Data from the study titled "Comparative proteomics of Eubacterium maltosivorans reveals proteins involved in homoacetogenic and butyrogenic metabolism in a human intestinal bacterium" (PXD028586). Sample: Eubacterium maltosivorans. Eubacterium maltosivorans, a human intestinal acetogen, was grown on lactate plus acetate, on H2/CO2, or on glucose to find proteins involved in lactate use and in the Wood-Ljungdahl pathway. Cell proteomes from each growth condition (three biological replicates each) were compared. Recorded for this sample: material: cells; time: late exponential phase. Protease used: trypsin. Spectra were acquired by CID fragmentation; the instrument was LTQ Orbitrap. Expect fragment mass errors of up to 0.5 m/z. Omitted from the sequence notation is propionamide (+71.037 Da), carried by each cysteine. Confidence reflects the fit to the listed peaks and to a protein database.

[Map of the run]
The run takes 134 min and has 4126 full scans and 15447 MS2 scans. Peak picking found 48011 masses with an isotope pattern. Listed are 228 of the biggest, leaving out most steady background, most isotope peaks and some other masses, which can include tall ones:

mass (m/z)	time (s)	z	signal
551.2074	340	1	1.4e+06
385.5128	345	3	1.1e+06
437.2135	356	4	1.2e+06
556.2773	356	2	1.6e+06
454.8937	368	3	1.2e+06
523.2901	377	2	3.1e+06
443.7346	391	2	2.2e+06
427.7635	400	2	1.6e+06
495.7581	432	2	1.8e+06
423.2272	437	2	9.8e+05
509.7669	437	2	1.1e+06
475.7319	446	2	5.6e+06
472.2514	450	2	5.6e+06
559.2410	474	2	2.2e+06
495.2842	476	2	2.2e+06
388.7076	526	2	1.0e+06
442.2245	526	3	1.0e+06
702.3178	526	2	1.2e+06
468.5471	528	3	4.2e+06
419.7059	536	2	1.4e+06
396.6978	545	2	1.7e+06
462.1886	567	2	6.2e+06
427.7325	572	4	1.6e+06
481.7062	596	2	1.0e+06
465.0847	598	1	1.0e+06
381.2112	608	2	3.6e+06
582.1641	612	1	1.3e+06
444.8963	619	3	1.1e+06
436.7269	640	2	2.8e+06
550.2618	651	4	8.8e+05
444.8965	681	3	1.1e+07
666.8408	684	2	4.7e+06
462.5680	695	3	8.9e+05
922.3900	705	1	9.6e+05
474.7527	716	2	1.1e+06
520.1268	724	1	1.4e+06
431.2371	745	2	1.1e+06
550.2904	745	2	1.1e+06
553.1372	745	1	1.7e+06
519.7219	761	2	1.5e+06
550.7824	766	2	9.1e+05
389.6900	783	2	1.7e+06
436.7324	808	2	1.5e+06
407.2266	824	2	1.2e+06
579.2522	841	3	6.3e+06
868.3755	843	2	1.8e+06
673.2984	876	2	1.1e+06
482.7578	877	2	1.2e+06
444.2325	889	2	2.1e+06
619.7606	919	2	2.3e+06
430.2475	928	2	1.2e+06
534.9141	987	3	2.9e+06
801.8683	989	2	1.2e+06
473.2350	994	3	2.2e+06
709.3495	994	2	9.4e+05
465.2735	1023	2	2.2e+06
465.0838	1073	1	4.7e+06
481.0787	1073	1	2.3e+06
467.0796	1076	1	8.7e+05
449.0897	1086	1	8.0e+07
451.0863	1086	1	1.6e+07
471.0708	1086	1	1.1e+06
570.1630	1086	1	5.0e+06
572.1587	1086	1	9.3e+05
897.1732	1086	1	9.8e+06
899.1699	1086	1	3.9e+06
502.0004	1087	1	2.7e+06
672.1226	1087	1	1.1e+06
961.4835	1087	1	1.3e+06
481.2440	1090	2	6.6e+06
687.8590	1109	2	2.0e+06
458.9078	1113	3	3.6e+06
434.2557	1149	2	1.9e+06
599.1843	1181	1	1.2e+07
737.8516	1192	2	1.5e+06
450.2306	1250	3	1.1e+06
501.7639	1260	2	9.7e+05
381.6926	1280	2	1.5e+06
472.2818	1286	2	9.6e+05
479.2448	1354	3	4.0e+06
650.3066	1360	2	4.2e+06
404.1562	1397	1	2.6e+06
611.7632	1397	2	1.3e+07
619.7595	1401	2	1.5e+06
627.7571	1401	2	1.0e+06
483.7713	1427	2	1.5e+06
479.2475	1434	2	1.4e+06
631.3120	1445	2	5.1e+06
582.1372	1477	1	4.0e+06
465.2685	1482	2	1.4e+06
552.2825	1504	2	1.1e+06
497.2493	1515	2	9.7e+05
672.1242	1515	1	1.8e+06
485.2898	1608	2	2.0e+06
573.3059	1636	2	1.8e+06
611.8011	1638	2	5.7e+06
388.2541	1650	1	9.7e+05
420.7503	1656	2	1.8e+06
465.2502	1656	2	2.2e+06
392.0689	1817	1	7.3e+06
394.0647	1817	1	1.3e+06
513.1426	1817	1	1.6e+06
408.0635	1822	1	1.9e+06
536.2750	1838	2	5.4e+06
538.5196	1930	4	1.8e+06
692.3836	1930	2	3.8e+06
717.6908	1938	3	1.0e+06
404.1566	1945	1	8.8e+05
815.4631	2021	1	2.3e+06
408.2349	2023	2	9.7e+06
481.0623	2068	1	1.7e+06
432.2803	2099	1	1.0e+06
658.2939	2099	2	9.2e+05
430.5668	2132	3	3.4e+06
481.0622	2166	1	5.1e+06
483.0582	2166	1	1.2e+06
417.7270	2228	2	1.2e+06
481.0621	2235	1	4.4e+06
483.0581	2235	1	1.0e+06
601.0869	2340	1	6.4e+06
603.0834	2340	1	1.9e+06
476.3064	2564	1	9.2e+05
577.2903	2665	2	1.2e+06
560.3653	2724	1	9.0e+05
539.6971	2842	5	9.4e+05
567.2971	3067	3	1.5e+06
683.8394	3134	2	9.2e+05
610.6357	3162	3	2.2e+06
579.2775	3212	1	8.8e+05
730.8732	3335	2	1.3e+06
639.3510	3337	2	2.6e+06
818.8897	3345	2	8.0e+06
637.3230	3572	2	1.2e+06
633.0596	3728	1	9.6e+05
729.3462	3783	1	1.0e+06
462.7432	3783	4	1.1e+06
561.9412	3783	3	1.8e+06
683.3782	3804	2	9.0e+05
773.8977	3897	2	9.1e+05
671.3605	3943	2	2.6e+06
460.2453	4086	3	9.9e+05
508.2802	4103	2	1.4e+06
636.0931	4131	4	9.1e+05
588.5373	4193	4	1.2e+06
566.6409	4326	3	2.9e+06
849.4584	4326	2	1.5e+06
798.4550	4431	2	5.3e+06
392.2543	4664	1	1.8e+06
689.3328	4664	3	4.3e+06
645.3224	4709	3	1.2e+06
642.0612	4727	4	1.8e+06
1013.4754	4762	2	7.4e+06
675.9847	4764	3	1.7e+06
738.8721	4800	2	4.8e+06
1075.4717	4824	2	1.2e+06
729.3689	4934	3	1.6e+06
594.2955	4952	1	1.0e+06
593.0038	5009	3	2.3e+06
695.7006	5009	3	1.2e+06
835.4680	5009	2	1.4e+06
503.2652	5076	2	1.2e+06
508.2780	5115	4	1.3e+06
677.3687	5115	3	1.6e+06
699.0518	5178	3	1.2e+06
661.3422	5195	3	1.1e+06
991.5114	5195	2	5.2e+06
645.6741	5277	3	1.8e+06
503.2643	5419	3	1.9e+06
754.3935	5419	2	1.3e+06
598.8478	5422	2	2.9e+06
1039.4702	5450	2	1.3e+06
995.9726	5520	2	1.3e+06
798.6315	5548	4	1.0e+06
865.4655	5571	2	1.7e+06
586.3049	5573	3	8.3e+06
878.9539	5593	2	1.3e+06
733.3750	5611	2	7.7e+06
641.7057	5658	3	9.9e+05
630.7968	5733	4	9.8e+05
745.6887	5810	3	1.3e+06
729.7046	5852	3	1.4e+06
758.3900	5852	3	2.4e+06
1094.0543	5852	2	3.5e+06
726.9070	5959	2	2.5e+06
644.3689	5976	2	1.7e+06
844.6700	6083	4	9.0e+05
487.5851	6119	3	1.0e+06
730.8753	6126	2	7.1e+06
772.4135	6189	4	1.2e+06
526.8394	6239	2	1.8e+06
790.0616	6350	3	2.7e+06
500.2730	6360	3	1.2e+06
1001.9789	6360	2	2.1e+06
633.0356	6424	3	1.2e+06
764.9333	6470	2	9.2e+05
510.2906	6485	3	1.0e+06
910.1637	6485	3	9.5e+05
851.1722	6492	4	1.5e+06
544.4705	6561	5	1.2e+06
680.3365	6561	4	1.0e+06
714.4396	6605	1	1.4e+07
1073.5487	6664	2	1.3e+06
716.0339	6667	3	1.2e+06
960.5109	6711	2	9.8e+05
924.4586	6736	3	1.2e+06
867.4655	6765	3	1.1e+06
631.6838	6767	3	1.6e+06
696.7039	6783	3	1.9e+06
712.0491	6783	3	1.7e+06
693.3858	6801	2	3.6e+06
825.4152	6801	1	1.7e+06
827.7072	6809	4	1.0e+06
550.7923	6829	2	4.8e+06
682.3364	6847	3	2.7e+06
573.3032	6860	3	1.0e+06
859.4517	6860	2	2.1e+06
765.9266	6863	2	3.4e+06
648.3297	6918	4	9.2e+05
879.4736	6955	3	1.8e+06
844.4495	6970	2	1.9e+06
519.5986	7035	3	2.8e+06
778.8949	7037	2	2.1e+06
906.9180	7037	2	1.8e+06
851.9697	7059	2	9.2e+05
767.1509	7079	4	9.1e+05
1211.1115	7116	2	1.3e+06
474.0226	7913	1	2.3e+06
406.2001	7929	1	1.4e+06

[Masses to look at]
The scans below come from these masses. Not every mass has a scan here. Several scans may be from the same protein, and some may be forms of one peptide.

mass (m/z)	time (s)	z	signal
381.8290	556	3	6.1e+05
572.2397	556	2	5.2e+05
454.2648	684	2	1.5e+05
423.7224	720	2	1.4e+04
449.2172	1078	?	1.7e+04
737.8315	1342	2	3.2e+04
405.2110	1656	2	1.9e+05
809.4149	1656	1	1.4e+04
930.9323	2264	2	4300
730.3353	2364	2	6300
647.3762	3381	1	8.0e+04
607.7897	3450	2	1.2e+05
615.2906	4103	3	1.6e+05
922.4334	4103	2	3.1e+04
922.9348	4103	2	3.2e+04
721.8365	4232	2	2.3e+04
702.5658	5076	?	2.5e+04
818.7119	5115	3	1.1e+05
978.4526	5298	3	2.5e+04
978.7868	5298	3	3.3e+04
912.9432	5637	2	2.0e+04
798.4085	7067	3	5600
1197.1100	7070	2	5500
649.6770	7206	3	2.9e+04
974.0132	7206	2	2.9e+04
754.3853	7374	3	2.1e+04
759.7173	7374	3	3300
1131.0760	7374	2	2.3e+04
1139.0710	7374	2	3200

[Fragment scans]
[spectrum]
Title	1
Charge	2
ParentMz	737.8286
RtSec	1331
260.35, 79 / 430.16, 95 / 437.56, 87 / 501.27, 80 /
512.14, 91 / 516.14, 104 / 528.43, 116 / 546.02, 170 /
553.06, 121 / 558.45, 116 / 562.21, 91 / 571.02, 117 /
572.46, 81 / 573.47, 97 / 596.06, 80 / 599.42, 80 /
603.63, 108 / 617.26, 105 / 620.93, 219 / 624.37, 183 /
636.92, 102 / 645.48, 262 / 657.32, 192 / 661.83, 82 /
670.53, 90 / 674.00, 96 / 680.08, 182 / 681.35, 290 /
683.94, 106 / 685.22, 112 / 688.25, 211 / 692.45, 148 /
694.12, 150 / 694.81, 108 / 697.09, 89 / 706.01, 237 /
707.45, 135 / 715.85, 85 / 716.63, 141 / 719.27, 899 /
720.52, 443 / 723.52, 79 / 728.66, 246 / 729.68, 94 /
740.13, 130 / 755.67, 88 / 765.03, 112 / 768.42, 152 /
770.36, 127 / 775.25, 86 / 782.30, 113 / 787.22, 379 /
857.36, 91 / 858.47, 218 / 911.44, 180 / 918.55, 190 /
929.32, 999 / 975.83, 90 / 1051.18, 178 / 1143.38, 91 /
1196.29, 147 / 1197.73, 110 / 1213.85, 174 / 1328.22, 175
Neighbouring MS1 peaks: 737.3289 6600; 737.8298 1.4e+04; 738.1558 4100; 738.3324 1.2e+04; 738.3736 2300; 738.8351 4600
Peak assignments:
- y8, 929.32
- y6, 787.22
- y12 2+, 681.35
- parent-H2O 2+, 728.66
- y7, 858.47
- b7, 688.25
- b10, 1051.18
- b5, 546.02
- y4-H2O, 553.06
- y4, 571.02
- b6, 617.26
- y10, 1143.38
- b8, 775.25
Candidate: LAM[Oxidation]DVAASEM[Oxidation]YNK
ID confidence: confident, 99%

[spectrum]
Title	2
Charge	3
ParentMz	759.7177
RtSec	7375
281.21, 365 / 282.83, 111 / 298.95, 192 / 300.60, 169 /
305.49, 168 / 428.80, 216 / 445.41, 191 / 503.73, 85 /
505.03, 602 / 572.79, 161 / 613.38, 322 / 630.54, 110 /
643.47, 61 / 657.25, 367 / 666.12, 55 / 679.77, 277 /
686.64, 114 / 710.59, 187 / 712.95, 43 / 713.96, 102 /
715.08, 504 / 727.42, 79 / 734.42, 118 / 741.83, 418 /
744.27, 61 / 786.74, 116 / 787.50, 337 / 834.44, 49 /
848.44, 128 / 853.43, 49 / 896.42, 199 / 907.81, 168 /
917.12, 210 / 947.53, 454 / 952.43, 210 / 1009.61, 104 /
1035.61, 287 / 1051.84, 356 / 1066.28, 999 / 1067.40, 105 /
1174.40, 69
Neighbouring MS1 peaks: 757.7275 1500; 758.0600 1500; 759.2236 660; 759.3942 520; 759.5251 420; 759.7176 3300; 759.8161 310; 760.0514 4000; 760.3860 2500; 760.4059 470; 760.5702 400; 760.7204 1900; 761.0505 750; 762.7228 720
Peak assignments:
- b21 2+, 1066.28
- b14 2+, 715.08
- y9, 947.53
- b15-H2O 2+, 741.83
- y6-NH3, 613.38
- b18 2+, 917.12
- y18 2+, 952.43
- y4, 445.41
- y8, 848.44
- y6, 630.54
- b20 2+, 1009.61
- b13 2+, 666.12
Candidate: SGETEDVTIADLVVAM[Oxidation]NAGQIK
ID confidence: fairly confident, 90%

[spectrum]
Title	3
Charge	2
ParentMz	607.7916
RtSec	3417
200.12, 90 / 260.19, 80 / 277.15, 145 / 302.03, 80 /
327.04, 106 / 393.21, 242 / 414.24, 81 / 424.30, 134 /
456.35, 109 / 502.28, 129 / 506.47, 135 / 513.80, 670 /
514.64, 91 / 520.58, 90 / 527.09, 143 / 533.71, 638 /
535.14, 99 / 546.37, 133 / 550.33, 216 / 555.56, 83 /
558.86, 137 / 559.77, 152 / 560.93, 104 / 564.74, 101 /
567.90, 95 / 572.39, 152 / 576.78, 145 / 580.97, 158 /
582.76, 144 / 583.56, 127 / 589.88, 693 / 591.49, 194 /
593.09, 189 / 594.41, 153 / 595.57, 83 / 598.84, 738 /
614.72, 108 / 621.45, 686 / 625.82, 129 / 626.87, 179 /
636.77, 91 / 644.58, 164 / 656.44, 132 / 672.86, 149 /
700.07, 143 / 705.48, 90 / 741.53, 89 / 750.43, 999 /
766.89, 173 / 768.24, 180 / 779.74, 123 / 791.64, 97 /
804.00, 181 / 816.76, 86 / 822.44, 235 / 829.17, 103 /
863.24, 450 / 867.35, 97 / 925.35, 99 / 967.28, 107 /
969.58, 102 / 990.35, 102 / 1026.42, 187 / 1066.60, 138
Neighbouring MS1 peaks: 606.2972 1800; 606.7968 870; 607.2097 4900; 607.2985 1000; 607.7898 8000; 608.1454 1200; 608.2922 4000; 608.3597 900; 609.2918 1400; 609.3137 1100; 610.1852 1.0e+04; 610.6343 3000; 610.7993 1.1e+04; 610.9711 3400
Peak assignments:
- y6, 750.43
- parent-H2O 2+, 598.84
- y5, 621.45
- y8 2+, 513.80
- y7, 863.24
- y3, 393.21
- b7, 822.44
- y8, 1026.42
- b5, 594.41
- y4, 506.47
- b8, 969.58
- y5-H2O 2+, 302.03
Candidate: STYIEDIM[Oxidation]AR
ID confidence: confident, 99%

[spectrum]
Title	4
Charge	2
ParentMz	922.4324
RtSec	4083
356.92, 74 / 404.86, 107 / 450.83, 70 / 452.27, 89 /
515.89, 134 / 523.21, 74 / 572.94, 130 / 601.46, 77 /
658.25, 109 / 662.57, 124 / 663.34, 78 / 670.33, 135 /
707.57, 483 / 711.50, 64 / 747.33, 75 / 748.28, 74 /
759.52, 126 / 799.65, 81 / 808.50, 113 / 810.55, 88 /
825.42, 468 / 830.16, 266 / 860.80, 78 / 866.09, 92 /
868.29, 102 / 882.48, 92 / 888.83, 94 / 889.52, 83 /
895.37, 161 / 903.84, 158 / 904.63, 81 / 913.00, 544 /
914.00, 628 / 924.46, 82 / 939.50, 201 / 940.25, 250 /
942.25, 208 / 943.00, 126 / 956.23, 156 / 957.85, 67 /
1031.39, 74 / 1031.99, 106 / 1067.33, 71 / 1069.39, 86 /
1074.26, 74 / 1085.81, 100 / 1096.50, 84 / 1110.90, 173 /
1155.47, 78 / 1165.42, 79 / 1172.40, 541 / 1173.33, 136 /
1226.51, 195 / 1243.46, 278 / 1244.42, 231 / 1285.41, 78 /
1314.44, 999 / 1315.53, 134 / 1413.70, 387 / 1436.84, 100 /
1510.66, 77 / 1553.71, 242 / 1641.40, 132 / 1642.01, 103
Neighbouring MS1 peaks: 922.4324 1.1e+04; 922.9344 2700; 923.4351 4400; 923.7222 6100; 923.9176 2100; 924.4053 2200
Peak assignments:
- y12, 1314.44
- parent-H2O 2+, 913.00
- y10, 1172.40
- y13 2+, 707.57
- y7, 825.42
- y13, 1413.70
- y11, 1243.46
- b14, 1553.71
- y11 isotope, 1244.42
- y11-NH3, 1226.51
- y8, 956.23
- y10 isotope, 1173.33
- y12 isotope, 1315.53
- b8, 759.52
- y16 2+, 866.09
- b11-NH3, 1165.42
- y10-NH3, 1155.47
- b6, 601.46
- y14-H2O, 1510.66
- y9-H2O, 1067.33
Candidate: LAMDVAASEMYNKESGK
ID confidence: confident, 99%

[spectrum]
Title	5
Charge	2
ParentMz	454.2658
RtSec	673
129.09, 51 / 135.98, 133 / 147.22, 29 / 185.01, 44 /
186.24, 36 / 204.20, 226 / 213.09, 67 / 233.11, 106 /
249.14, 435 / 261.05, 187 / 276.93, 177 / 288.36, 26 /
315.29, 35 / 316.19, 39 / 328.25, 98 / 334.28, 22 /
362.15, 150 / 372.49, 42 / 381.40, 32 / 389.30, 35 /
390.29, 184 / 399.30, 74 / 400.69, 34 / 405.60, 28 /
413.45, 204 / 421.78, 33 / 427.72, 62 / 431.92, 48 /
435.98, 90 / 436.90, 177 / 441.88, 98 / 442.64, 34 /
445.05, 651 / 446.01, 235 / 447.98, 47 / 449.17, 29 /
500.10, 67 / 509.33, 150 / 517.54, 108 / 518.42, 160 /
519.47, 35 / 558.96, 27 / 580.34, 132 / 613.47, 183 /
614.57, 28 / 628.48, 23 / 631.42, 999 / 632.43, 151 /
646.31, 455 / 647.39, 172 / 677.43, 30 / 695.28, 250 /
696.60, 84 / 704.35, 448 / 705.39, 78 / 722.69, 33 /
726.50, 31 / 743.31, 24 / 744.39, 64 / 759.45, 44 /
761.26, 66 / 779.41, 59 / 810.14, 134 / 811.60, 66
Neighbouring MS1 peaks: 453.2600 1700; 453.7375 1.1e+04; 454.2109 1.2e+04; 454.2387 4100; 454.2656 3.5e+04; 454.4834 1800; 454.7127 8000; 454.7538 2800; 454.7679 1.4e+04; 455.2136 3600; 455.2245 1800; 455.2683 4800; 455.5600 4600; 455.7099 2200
Peak assignments:
- y6, 631.42
- parent-H2O 2+, 445.05
- b6, 704.35
- a2, 249.14
- y2, 204.20
- y4 or b3, 390.29
- y6-H2O, 613.47
- b4 or y5, 518.42
- y6 isotope, 632.43
- a3, 362.15
- b6 isotope, 705.39
- y1-H2O, 129.09
- y3-H2O, 315.29
- y7-H2O, 726.50
- y1, 147.22
- y6-H2O isotope, 614.57
Candidate: YILKGEGK
ID confidence: confident, 99%

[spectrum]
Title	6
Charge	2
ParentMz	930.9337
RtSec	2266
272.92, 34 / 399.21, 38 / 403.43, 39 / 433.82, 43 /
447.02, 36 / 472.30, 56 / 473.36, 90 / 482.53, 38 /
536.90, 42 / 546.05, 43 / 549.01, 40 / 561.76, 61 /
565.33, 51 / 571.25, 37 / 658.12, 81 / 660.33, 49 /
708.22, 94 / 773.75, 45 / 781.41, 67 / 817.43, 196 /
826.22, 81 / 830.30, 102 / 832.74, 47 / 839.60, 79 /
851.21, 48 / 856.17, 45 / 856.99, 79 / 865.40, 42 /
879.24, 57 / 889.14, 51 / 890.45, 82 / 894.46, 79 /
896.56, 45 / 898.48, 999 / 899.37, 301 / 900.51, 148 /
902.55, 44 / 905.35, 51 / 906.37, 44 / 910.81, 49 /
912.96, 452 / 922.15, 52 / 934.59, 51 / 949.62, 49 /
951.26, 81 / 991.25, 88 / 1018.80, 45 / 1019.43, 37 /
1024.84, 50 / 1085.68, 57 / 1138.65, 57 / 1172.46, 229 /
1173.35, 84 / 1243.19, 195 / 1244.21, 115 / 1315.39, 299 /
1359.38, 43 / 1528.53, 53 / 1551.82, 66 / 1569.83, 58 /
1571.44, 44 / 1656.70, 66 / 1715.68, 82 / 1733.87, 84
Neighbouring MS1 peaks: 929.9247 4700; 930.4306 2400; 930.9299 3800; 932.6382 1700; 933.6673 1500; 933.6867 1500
Peak assignments:
- y10, 1172.46
- y10 isotope, 1173.35
- y12 2+, 658.12
- b14-H2O, 1551.82
- b15, 1656.70
- b14, 1569.83
- y9, 1085.68
- y14, 1528.53
- a7, 660.33
- b4, 447.02
Candidate: LAM[Oxidation]DVAASEMYNKESGK picked at isotope +1
ID confidence: confident, 98%

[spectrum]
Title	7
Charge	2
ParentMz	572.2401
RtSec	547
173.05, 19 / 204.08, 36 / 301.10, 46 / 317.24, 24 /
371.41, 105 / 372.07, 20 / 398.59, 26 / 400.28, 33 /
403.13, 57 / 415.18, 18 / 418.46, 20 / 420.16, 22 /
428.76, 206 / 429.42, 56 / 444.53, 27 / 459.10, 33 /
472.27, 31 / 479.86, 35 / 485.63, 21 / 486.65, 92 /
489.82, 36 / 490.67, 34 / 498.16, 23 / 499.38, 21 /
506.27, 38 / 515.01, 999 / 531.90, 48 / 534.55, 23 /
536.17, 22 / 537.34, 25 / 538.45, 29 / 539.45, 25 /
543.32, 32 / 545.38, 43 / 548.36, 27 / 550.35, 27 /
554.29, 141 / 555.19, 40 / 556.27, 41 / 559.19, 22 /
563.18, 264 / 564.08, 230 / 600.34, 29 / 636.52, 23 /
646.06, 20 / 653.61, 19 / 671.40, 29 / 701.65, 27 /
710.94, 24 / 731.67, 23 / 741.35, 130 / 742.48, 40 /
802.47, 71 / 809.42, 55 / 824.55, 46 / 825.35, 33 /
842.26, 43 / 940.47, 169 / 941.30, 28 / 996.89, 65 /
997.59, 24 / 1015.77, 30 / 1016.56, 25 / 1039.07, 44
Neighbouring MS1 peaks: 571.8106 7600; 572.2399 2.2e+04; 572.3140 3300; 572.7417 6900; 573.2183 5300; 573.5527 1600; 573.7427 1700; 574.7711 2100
Peak assignments:
- y9 2+, 515.01
- parent-H2O 2+, 563.18
- y7 2+, 428.76
- b8, 940.47
- y6, 741.35
- y6 2+, 371.41
- y8 2+, 486.65
- b4, 403.13
- b7, 809.42
- y6 isotope, 742.48
- y2, 204.08
- b5-H2O, 472.27
- b8 isotope, 941.30
- y3-H2O, 317.24
- y4, 498.16
- b2, 173.05
Candidate: DGDDSRYMGK
ID confidence: confident, 99%

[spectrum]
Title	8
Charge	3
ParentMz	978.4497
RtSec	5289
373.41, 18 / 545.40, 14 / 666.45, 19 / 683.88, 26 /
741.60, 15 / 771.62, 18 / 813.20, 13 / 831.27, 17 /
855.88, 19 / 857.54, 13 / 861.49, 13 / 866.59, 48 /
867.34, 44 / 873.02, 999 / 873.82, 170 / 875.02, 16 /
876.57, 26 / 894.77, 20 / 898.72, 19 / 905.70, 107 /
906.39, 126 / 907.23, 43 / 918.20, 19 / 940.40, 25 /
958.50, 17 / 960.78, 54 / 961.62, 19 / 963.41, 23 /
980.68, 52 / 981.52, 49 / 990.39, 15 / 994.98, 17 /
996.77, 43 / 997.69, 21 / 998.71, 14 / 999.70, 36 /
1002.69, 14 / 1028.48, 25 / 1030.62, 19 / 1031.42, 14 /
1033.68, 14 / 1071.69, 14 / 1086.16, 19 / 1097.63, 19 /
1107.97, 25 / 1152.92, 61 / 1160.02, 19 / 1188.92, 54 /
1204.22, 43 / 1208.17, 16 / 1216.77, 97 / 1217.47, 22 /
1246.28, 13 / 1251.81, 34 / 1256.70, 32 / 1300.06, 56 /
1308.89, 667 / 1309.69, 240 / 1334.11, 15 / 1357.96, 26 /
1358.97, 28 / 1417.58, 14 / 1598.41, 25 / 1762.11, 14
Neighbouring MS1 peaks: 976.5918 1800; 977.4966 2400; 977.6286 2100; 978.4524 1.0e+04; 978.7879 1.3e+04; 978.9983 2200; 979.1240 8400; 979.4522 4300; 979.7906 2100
Peak assignments:
- y25 3+, 873.02
- y25 2+, 1308.89
- y26 3+, 905.70
- y23 2+, 1216.77
- y21 2+, 1152.92
- y26 2+, 1357.96
- y9, 1028.48
Candidate: SMVPSGASTGAFEAVELRDGDDSRYMGK
ID confidence: fairly confident, 90%

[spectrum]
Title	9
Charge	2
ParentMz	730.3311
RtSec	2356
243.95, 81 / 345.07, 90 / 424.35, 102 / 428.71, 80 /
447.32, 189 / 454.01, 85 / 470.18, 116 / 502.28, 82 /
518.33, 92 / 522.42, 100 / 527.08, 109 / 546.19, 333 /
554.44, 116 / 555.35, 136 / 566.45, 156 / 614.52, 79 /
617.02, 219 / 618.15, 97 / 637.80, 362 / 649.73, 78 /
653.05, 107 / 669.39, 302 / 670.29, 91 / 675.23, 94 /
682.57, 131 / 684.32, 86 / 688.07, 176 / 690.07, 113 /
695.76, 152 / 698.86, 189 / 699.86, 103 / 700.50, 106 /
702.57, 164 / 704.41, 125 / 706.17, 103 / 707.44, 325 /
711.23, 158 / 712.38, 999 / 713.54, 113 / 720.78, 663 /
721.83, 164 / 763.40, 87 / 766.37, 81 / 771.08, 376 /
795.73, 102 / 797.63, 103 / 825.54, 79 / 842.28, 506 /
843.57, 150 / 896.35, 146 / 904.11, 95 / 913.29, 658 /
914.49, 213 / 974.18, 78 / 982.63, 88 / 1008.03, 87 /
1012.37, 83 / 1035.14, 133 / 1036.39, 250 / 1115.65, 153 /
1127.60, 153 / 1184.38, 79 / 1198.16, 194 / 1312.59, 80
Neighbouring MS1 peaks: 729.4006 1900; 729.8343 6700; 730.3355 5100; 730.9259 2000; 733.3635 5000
Peak assignments:
- parent-H2O 2+, 720.78
- y8, 913.29
- y7, 842.28
- y6, 771.08
- y11 2+, 637.80
- b5, 546.19
- b6, 617.02
- y8 isotope, 914.49
- b4, 447.32
- b7, 688.07
- y10, 1127.60
- y8-NH3, 896.35
- y4 or y10-H2O 2+, 555.35
- y3, 424.35
- b6 isotope, 618.15
- b9, 904.11
- y5, 684.32
- y9, 1012.37
- y2-NH3, 243.95
- b12, 1312.59
Candidate: LAM[Oxidation]DVAASEMYNK picked at isotope +1
ID confidence: confident, 99%

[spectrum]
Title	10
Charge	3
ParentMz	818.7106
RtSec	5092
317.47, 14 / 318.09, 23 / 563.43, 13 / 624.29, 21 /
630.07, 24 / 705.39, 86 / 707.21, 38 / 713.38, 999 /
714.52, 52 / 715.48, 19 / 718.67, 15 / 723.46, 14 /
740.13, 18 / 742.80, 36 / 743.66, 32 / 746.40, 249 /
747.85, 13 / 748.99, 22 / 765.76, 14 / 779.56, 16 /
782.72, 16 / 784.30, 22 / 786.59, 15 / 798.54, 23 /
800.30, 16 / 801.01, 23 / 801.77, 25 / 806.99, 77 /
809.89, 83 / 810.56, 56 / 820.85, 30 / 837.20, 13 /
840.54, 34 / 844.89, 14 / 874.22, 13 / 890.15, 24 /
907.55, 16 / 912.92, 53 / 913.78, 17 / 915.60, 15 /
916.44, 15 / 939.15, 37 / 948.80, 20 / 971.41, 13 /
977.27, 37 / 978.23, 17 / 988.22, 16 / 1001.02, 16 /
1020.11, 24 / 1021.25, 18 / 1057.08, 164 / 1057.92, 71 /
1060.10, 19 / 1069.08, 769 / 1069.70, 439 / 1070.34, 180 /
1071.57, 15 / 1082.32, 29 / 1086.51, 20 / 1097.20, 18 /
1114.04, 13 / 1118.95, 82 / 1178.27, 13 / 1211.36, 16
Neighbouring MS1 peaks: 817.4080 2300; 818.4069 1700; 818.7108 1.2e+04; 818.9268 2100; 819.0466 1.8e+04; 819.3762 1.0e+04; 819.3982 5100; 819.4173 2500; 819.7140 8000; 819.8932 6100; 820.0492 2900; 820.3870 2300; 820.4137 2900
Compared with scan 8, this peptide measures about 479.22 Da lighter. Moved by the same mass, divided by the ion's charge: scan 8's y21 2+ to 912.92 (y17 2+ here), y23 2+ to 977.27 (y19 2+ here), y25 2+ to 1069.08 (y21 2+ here), y25 3+ to 713.38 (y21 3+ here).
Peak assignments:
- y21 3+, 713.38
- y21 2+, 1069.08
- y15-H2O 2+, 809.89
- y22 2+, 1118.95
- y17 2+, 912.92
- y19 2+, 977.27
- b3, 318.09
Candidate: SMVPSGASTGAFEAVELRDGDDSR
ID confidence: fairly confident, 90%

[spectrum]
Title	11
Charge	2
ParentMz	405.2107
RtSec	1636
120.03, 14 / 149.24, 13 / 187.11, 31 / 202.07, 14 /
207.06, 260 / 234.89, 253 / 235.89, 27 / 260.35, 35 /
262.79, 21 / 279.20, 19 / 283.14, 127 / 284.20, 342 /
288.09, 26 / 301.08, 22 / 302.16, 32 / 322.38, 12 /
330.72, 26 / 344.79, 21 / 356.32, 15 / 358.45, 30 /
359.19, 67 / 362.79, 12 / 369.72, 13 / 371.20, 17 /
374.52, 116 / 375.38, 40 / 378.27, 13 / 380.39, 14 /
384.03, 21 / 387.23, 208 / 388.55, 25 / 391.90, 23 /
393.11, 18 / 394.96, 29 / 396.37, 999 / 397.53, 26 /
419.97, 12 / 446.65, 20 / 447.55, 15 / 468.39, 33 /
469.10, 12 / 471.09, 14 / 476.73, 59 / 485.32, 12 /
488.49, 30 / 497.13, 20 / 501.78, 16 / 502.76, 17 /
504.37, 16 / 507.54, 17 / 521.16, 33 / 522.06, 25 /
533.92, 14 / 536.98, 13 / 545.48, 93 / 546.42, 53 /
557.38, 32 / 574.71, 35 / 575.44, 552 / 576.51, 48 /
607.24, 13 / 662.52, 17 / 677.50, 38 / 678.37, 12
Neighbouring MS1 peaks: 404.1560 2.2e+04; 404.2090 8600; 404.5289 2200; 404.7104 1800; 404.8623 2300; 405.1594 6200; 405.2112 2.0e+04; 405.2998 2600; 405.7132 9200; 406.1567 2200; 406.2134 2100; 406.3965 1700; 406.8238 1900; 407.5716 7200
Peak assignments:
- parent-H2O 2+, 396.37
- y5, 575.44
- a2, 207.06
- b2, 234.89
- y3, 359.19
- y5 isotope, 576.51
- y5-H2O, 557.38
Candidate: SFSEALR
ID confidence: fairly confident, 85%

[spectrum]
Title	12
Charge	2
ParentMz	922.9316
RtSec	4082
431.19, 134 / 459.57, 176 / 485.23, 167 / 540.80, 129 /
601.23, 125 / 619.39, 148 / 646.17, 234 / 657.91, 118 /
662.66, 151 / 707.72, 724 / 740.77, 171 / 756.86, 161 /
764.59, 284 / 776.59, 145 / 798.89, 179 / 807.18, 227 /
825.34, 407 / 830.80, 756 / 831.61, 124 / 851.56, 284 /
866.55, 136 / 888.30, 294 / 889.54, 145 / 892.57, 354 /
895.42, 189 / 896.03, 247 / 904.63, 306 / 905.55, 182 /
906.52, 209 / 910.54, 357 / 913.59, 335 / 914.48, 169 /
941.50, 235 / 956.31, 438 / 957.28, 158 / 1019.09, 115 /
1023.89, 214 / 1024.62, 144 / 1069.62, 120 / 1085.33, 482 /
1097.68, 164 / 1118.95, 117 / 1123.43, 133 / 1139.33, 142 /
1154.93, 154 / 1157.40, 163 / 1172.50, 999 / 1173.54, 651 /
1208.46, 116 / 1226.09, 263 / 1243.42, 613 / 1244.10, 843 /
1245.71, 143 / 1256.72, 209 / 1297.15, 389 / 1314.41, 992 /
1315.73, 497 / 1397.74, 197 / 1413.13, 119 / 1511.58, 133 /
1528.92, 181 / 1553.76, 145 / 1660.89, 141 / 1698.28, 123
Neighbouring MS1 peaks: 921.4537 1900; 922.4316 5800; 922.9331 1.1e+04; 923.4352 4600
Peak assignments:
- y10, 1172.50
- y12, 1314.41
- y15 2+, 830.80
- y13 2+, 707.72
- y10 isotope, 1173.54
- y11, 1243.42
- y9, 1085.33
- y8, 956.31
- y7, 825.34
- parent-H2O 2+, 913.59
- b9, 888.30
- y7-H2O, 807.18
- y8 isotope, 957.28
- b4, 431.19
- y14-NH3, 1511.58
- b6, 601.23
- y12 2+, 657.91
Candidate: LAMDVAASEMYNKESGK picked at isotope +1
ID confidence: confident, 99%

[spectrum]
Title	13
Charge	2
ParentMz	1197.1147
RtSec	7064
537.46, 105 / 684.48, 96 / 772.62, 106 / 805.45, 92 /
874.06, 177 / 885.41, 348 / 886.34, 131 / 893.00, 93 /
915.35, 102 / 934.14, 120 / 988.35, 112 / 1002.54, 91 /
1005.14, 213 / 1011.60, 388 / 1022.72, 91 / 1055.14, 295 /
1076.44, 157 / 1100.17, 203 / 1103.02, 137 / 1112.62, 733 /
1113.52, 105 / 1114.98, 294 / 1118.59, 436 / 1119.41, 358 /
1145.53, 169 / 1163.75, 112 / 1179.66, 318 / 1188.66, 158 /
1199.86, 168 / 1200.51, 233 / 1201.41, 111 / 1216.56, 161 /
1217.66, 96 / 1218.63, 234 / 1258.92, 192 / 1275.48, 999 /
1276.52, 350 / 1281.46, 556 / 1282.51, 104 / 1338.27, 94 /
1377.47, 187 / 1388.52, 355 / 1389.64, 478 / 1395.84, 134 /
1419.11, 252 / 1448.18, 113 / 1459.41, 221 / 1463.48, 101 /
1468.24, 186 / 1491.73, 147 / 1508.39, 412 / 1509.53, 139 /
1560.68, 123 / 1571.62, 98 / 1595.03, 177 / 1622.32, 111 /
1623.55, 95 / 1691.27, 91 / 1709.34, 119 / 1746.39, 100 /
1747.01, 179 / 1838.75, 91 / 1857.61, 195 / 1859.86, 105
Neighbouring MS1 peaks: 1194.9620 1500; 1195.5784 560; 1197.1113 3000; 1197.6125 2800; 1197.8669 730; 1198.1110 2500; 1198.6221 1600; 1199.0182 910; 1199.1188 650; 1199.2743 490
Peak assignments:
- y11, 1275.48
- y10, 1112.62
- b11, 1281.46
- b10, 1118.59
- b14, 1508.39
- y18 2+, 1011.60
- b10 isotope, 1119.41
- y12, 1388.52
- y11 isotope, 1276.52
- y7, 885.41
- y9, 1055.14
- y13, 1459.41
- b9, 1005.14
- b13-H2O, 1377.47
- b14 isotope, 1509.53
- y7 isotope, 886.34
- y14, 1560.68
- b8, 934.14
- b9-NH3, 988.35
- y10 isotope, 1113.52
- b11 isotope, 1282.51
- b17-H2O, 1838.75
Candidate: IEEYLGQTAIYGGINSFYNLK
ID confidence: confident, 99%

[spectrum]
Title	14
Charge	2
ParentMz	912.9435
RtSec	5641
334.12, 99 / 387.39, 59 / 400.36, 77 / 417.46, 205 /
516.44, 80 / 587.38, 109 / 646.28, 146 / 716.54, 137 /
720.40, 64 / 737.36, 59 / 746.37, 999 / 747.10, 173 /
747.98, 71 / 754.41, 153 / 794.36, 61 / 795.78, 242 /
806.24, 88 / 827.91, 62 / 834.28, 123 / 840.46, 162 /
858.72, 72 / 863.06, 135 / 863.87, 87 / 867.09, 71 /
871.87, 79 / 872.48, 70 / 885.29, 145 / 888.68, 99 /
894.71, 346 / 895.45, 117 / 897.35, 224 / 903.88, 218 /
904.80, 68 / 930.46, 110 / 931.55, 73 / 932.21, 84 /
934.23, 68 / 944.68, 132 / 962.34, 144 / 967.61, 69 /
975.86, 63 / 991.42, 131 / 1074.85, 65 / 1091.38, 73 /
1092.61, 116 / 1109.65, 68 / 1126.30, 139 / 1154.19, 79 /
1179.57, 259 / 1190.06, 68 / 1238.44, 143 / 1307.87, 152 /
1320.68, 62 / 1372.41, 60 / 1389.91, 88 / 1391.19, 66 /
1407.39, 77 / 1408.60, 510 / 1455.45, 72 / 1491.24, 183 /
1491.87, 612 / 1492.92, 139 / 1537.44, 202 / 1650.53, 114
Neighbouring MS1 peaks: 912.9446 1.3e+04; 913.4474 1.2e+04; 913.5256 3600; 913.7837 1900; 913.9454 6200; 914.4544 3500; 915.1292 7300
Peak assignments:
- y15 2+, 746.37
- y15, 1491.87
- b15, 1408.60
- y11, 1179.57
- y16 2+, 795.78
- parent-H2O 2+, 903.88
- y3, 417.46
- b16, 1537.44
- y13, 1307.87
- b7, 646.28
- b11, 962.34
- b13, 1238.44
- y15 isotope, 1492.92
- y6, 716.54
- y9, 991.42
- b9, 834.28
- y10, 1092.61
- b17, 1650.53
- y5, 587.38
- b3, 334.12
- a9, 806.24
- y4, 516.44
- y3-NH3, 400.36
- b12-H2O, 1091.38
- b12, 1109.65
- y15-H2O 2+, 737.36
Candidate: SM[Oxidation]VPSGASTGAFEAVELR
ID confidence: confident, 99%

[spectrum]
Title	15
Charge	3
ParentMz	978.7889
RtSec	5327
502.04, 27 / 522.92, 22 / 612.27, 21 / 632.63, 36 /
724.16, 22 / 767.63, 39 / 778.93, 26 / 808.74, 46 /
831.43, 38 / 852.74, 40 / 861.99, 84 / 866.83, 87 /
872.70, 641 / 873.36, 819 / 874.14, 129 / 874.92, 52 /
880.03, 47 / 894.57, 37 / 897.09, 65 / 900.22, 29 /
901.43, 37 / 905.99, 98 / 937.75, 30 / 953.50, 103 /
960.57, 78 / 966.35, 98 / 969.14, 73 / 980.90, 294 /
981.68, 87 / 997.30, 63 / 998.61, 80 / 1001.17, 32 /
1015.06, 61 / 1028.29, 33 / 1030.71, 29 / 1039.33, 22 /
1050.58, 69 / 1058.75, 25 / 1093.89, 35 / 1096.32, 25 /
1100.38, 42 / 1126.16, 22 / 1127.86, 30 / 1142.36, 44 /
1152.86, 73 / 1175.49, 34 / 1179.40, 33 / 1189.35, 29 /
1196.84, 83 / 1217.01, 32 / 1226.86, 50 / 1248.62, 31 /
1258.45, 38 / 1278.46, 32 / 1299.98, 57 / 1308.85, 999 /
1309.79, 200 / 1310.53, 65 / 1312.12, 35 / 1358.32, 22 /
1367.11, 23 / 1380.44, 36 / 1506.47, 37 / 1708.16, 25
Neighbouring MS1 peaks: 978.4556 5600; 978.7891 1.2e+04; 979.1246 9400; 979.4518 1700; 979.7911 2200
Peak assignments:
- y25 2+, 1308.85
- y25 3+, 872.70
- b19 2+ or y8-H2O, 953.50
- y26 3+, 905.99
- y19 2+, 1058.75
- y26 2+, 1358.32
- b7-H2O, 612.27
Candidate: SMVPSGASTGAFEAVELRDGDDSRYMGK picked at isotope +1
ID confidence: tentative, 60%

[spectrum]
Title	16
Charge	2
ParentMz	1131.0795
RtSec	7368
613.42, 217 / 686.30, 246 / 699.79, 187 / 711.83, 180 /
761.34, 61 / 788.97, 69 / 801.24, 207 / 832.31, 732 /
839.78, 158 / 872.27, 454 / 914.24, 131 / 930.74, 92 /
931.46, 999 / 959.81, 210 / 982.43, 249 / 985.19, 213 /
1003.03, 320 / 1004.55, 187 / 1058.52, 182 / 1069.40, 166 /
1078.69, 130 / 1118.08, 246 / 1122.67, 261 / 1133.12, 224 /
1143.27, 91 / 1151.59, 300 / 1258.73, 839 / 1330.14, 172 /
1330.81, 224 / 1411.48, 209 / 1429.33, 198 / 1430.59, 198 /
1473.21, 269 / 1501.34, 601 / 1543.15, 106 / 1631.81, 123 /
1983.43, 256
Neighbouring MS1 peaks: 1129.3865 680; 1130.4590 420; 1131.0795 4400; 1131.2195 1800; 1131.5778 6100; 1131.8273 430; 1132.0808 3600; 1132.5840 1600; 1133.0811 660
Peak assignments:
- y9, 931.46
- y12, 1258.73
- y8, 832.31
- b10, 1003.03
- b14-H2O, 1411.48
- b8-H2O, 801.24
- b9-H2O, 914.24
- y21-H2O 2+, 1078.69
- b16, 1631.81
- y11, 1143.27
- y7, 761.34
Candidate: SGETEDVTIADLVVAMNAGQIK
ID confidence: fairly confident, 90%

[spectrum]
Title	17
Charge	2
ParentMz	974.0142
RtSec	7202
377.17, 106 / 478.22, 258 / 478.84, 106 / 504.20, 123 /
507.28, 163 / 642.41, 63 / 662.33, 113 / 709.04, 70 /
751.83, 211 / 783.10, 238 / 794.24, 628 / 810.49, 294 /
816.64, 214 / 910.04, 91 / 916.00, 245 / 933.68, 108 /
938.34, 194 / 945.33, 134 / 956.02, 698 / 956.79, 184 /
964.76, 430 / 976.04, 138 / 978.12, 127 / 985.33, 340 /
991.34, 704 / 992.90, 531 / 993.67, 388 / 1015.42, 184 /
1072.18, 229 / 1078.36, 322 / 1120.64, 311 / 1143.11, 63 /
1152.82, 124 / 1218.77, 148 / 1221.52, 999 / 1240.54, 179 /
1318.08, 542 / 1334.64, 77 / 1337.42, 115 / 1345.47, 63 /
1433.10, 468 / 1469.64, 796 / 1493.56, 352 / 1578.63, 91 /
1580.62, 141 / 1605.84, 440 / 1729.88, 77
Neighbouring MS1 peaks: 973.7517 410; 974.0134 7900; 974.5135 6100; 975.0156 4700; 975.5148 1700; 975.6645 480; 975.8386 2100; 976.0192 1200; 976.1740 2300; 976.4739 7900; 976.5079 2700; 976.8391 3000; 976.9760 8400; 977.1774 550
Peak assignments:
- y11, 1221.52
- b14, 1469.64
- y9, 991.34
- y15, 1605.84
- parent-H2O 2+, 964.76
- y10, 1120.64
- b8-NH3, 810.49
- y4, 478.22
- b9-H2O, 938.34
- b15-H2O, 1580.62
- y6, 662.33
- y12, 1334.64
- b16, 1729.88
Candidate: VNQIGTLTETLDAIEMAK
ID confidence: fairly confident, 90%

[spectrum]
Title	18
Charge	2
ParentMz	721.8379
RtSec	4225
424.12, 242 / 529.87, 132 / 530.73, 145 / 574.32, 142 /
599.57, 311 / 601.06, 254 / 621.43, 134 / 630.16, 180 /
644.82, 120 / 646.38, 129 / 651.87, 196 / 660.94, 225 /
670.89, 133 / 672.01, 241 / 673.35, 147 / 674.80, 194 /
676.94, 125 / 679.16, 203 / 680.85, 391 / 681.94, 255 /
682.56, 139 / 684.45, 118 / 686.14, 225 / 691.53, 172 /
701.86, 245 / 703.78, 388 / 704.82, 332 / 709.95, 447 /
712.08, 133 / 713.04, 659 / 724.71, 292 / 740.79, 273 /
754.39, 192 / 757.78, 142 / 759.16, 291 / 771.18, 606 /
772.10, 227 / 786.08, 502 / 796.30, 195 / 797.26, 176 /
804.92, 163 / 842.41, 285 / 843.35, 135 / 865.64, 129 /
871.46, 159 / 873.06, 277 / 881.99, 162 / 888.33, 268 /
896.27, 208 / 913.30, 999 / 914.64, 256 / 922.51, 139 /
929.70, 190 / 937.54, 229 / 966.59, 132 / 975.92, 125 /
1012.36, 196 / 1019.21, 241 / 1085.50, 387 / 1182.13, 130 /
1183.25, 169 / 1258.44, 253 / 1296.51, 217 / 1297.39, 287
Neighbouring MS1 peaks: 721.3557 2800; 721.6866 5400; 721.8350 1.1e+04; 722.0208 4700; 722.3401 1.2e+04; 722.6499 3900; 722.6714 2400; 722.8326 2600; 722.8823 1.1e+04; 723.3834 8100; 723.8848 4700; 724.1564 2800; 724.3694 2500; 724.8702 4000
Compared with scan 4, the neutral mass is about 401.19 Da lighter. Recurring here: scan 4's b6 and b8. Moved by the same mass: scan 4's y7 to 424.12 (y3 here), y10 to 771.18 (y6 here), y11 to 842.41 (y7 here), y12 to 913.30 (y8 here), y13 to 1012.36 (y9 here).
Peak assignments:
- y8, 913.30
- parent-H2O 2+, 713.04
- y6, 771.18
- b8, 759.16
- y7, 842.41
- b9, 888.33
- b6, 601.06
- y11, 1258.44
- y3, 424.12
- b10, 1019.21
- y6 isotope, 772.10
- b12, 1296.51
- y8-NH3, 896.27
- y9, 1012.36
- y7 isotope, 843.35
Candidate: LAMDVAASEMYNK
ID confidence: confident, 99%

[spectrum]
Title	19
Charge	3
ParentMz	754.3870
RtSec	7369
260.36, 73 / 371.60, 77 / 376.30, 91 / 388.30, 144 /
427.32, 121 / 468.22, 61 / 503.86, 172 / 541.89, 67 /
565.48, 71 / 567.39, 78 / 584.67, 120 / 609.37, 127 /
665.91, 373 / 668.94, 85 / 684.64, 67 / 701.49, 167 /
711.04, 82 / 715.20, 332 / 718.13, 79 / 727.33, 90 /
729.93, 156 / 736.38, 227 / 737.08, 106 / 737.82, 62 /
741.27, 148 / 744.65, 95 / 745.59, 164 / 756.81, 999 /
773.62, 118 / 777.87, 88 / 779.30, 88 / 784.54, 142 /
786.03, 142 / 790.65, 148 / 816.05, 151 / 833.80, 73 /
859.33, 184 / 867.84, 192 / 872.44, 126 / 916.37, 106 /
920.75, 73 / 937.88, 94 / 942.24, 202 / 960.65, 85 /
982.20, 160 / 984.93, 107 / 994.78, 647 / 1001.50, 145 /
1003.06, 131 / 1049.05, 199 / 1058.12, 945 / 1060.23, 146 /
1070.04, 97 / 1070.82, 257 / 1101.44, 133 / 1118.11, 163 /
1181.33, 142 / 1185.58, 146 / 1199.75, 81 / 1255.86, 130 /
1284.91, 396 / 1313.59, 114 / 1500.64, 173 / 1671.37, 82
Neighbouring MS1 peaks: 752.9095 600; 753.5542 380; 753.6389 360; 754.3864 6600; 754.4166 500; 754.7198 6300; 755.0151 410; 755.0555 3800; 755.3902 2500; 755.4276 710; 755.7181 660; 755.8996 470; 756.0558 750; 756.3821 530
Against scan 2, this peptide measures about 15.99 Da lighter. Recurring here: that scan's b13 2+ and b14 2+. Shifted by that mass, divided by the ion's charge: that scan's b20 2+ to 1001.50, b21 2+ to 1058.12.
Peak assignments:
- b21 2+, 1058.12
- y19 2+, 994.78
- b13 2+, 665.91
- b14 2+, 715.20
- b21-H2O 2+, 1049.05
- b15, 1500.64
- b5, 503.86
- b11, 1118.11
- b16 2+, 816.05
- b20 2+, 1001.50
- b10, 1003.06
- b7, 718.13
Candidate: SGETEDVTIADLVVAMNAGQIK
ID confidence: fairly confident, 90%

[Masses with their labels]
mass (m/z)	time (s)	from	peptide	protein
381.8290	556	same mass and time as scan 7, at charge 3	DGDDSRYMGK	eno
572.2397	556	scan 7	DGDDSRYMGK	eno
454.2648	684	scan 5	YILKGEGK	eno
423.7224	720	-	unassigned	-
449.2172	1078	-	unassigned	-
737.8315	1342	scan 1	LAM[Oxidation]DVAASEM[Oxidation]YNK	eno
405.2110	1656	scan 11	SFSEALR	eno
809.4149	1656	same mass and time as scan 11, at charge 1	SFSEALR	eno
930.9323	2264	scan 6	LAM[Oxidation]DVAASEMYNKESGK picked at isotope +1	eno
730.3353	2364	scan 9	LAM[Oxidation]DVAASEMYNK picked at isotope +1	eno
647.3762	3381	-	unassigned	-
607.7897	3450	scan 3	STYIEDIM[Oxidation]AR	eno
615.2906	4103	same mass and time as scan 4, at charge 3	LAMDVAASEMYNKESGK	eno
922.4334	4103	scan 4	LAMDVAASEMYNKESGK	eno
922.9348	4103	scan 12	LAMDVAASEMYNKESGK picked at isotope +1	eno
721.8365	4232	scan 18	LAMDVAASEMYNK	eno
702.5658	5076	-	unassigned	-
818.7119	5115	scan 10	SMVPSGASTGAFEAVELRDGDDSR	eno
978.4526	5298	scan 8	SMVPSGASTGAFEAVELRDGDDSRYMGK	eno
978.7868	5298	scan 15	SMVPSGASTGAFEAVELRDGDDSRYMGK picked at isotope +1 (uncertain)	eno, if the peptide is right
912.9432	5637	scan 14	SM[Oxidation]VPSGASTGAFEAVELR	eno
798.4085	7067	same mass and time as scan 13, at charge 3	IEEYLGQTAIYGGINSFYNLK	eno
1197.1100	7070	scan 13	IEEYLGQTAIYGGINSFYNLK	eno
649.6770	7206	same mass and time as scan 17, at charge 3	VNQIGTLTETLDAIEMAK	eno
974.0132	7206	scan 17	VNQIGTLTETLDAIEMAK	eno
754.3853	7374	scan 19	SGETEDVTIADLVVAMNAGQIK	eno
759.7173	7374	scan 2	SGETEDVTIADLVVAM[Oxidation]NAGQIK	eno
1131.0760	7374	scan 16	SGETEDVTIADLVVAMNAGQIK	eno
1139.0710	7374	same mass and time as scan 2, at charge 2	SGETEDVTIADLVVAM[Oxidation]NAGQIK	eno

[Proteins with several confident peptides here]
- Scans 1, 2, 3, 4, 5, 6, 7, 8, 9, 10, 11, 12, 13, 14, 16, 17, 18 and 19: 12 peptides of Enolase (eno, A0A4P9C965). These scans cover residues 2-11, 36-63, 174-180, 239-263, 340-357, 369-390 and 409-429 of its 431 residues. Scan 15 may belong here too.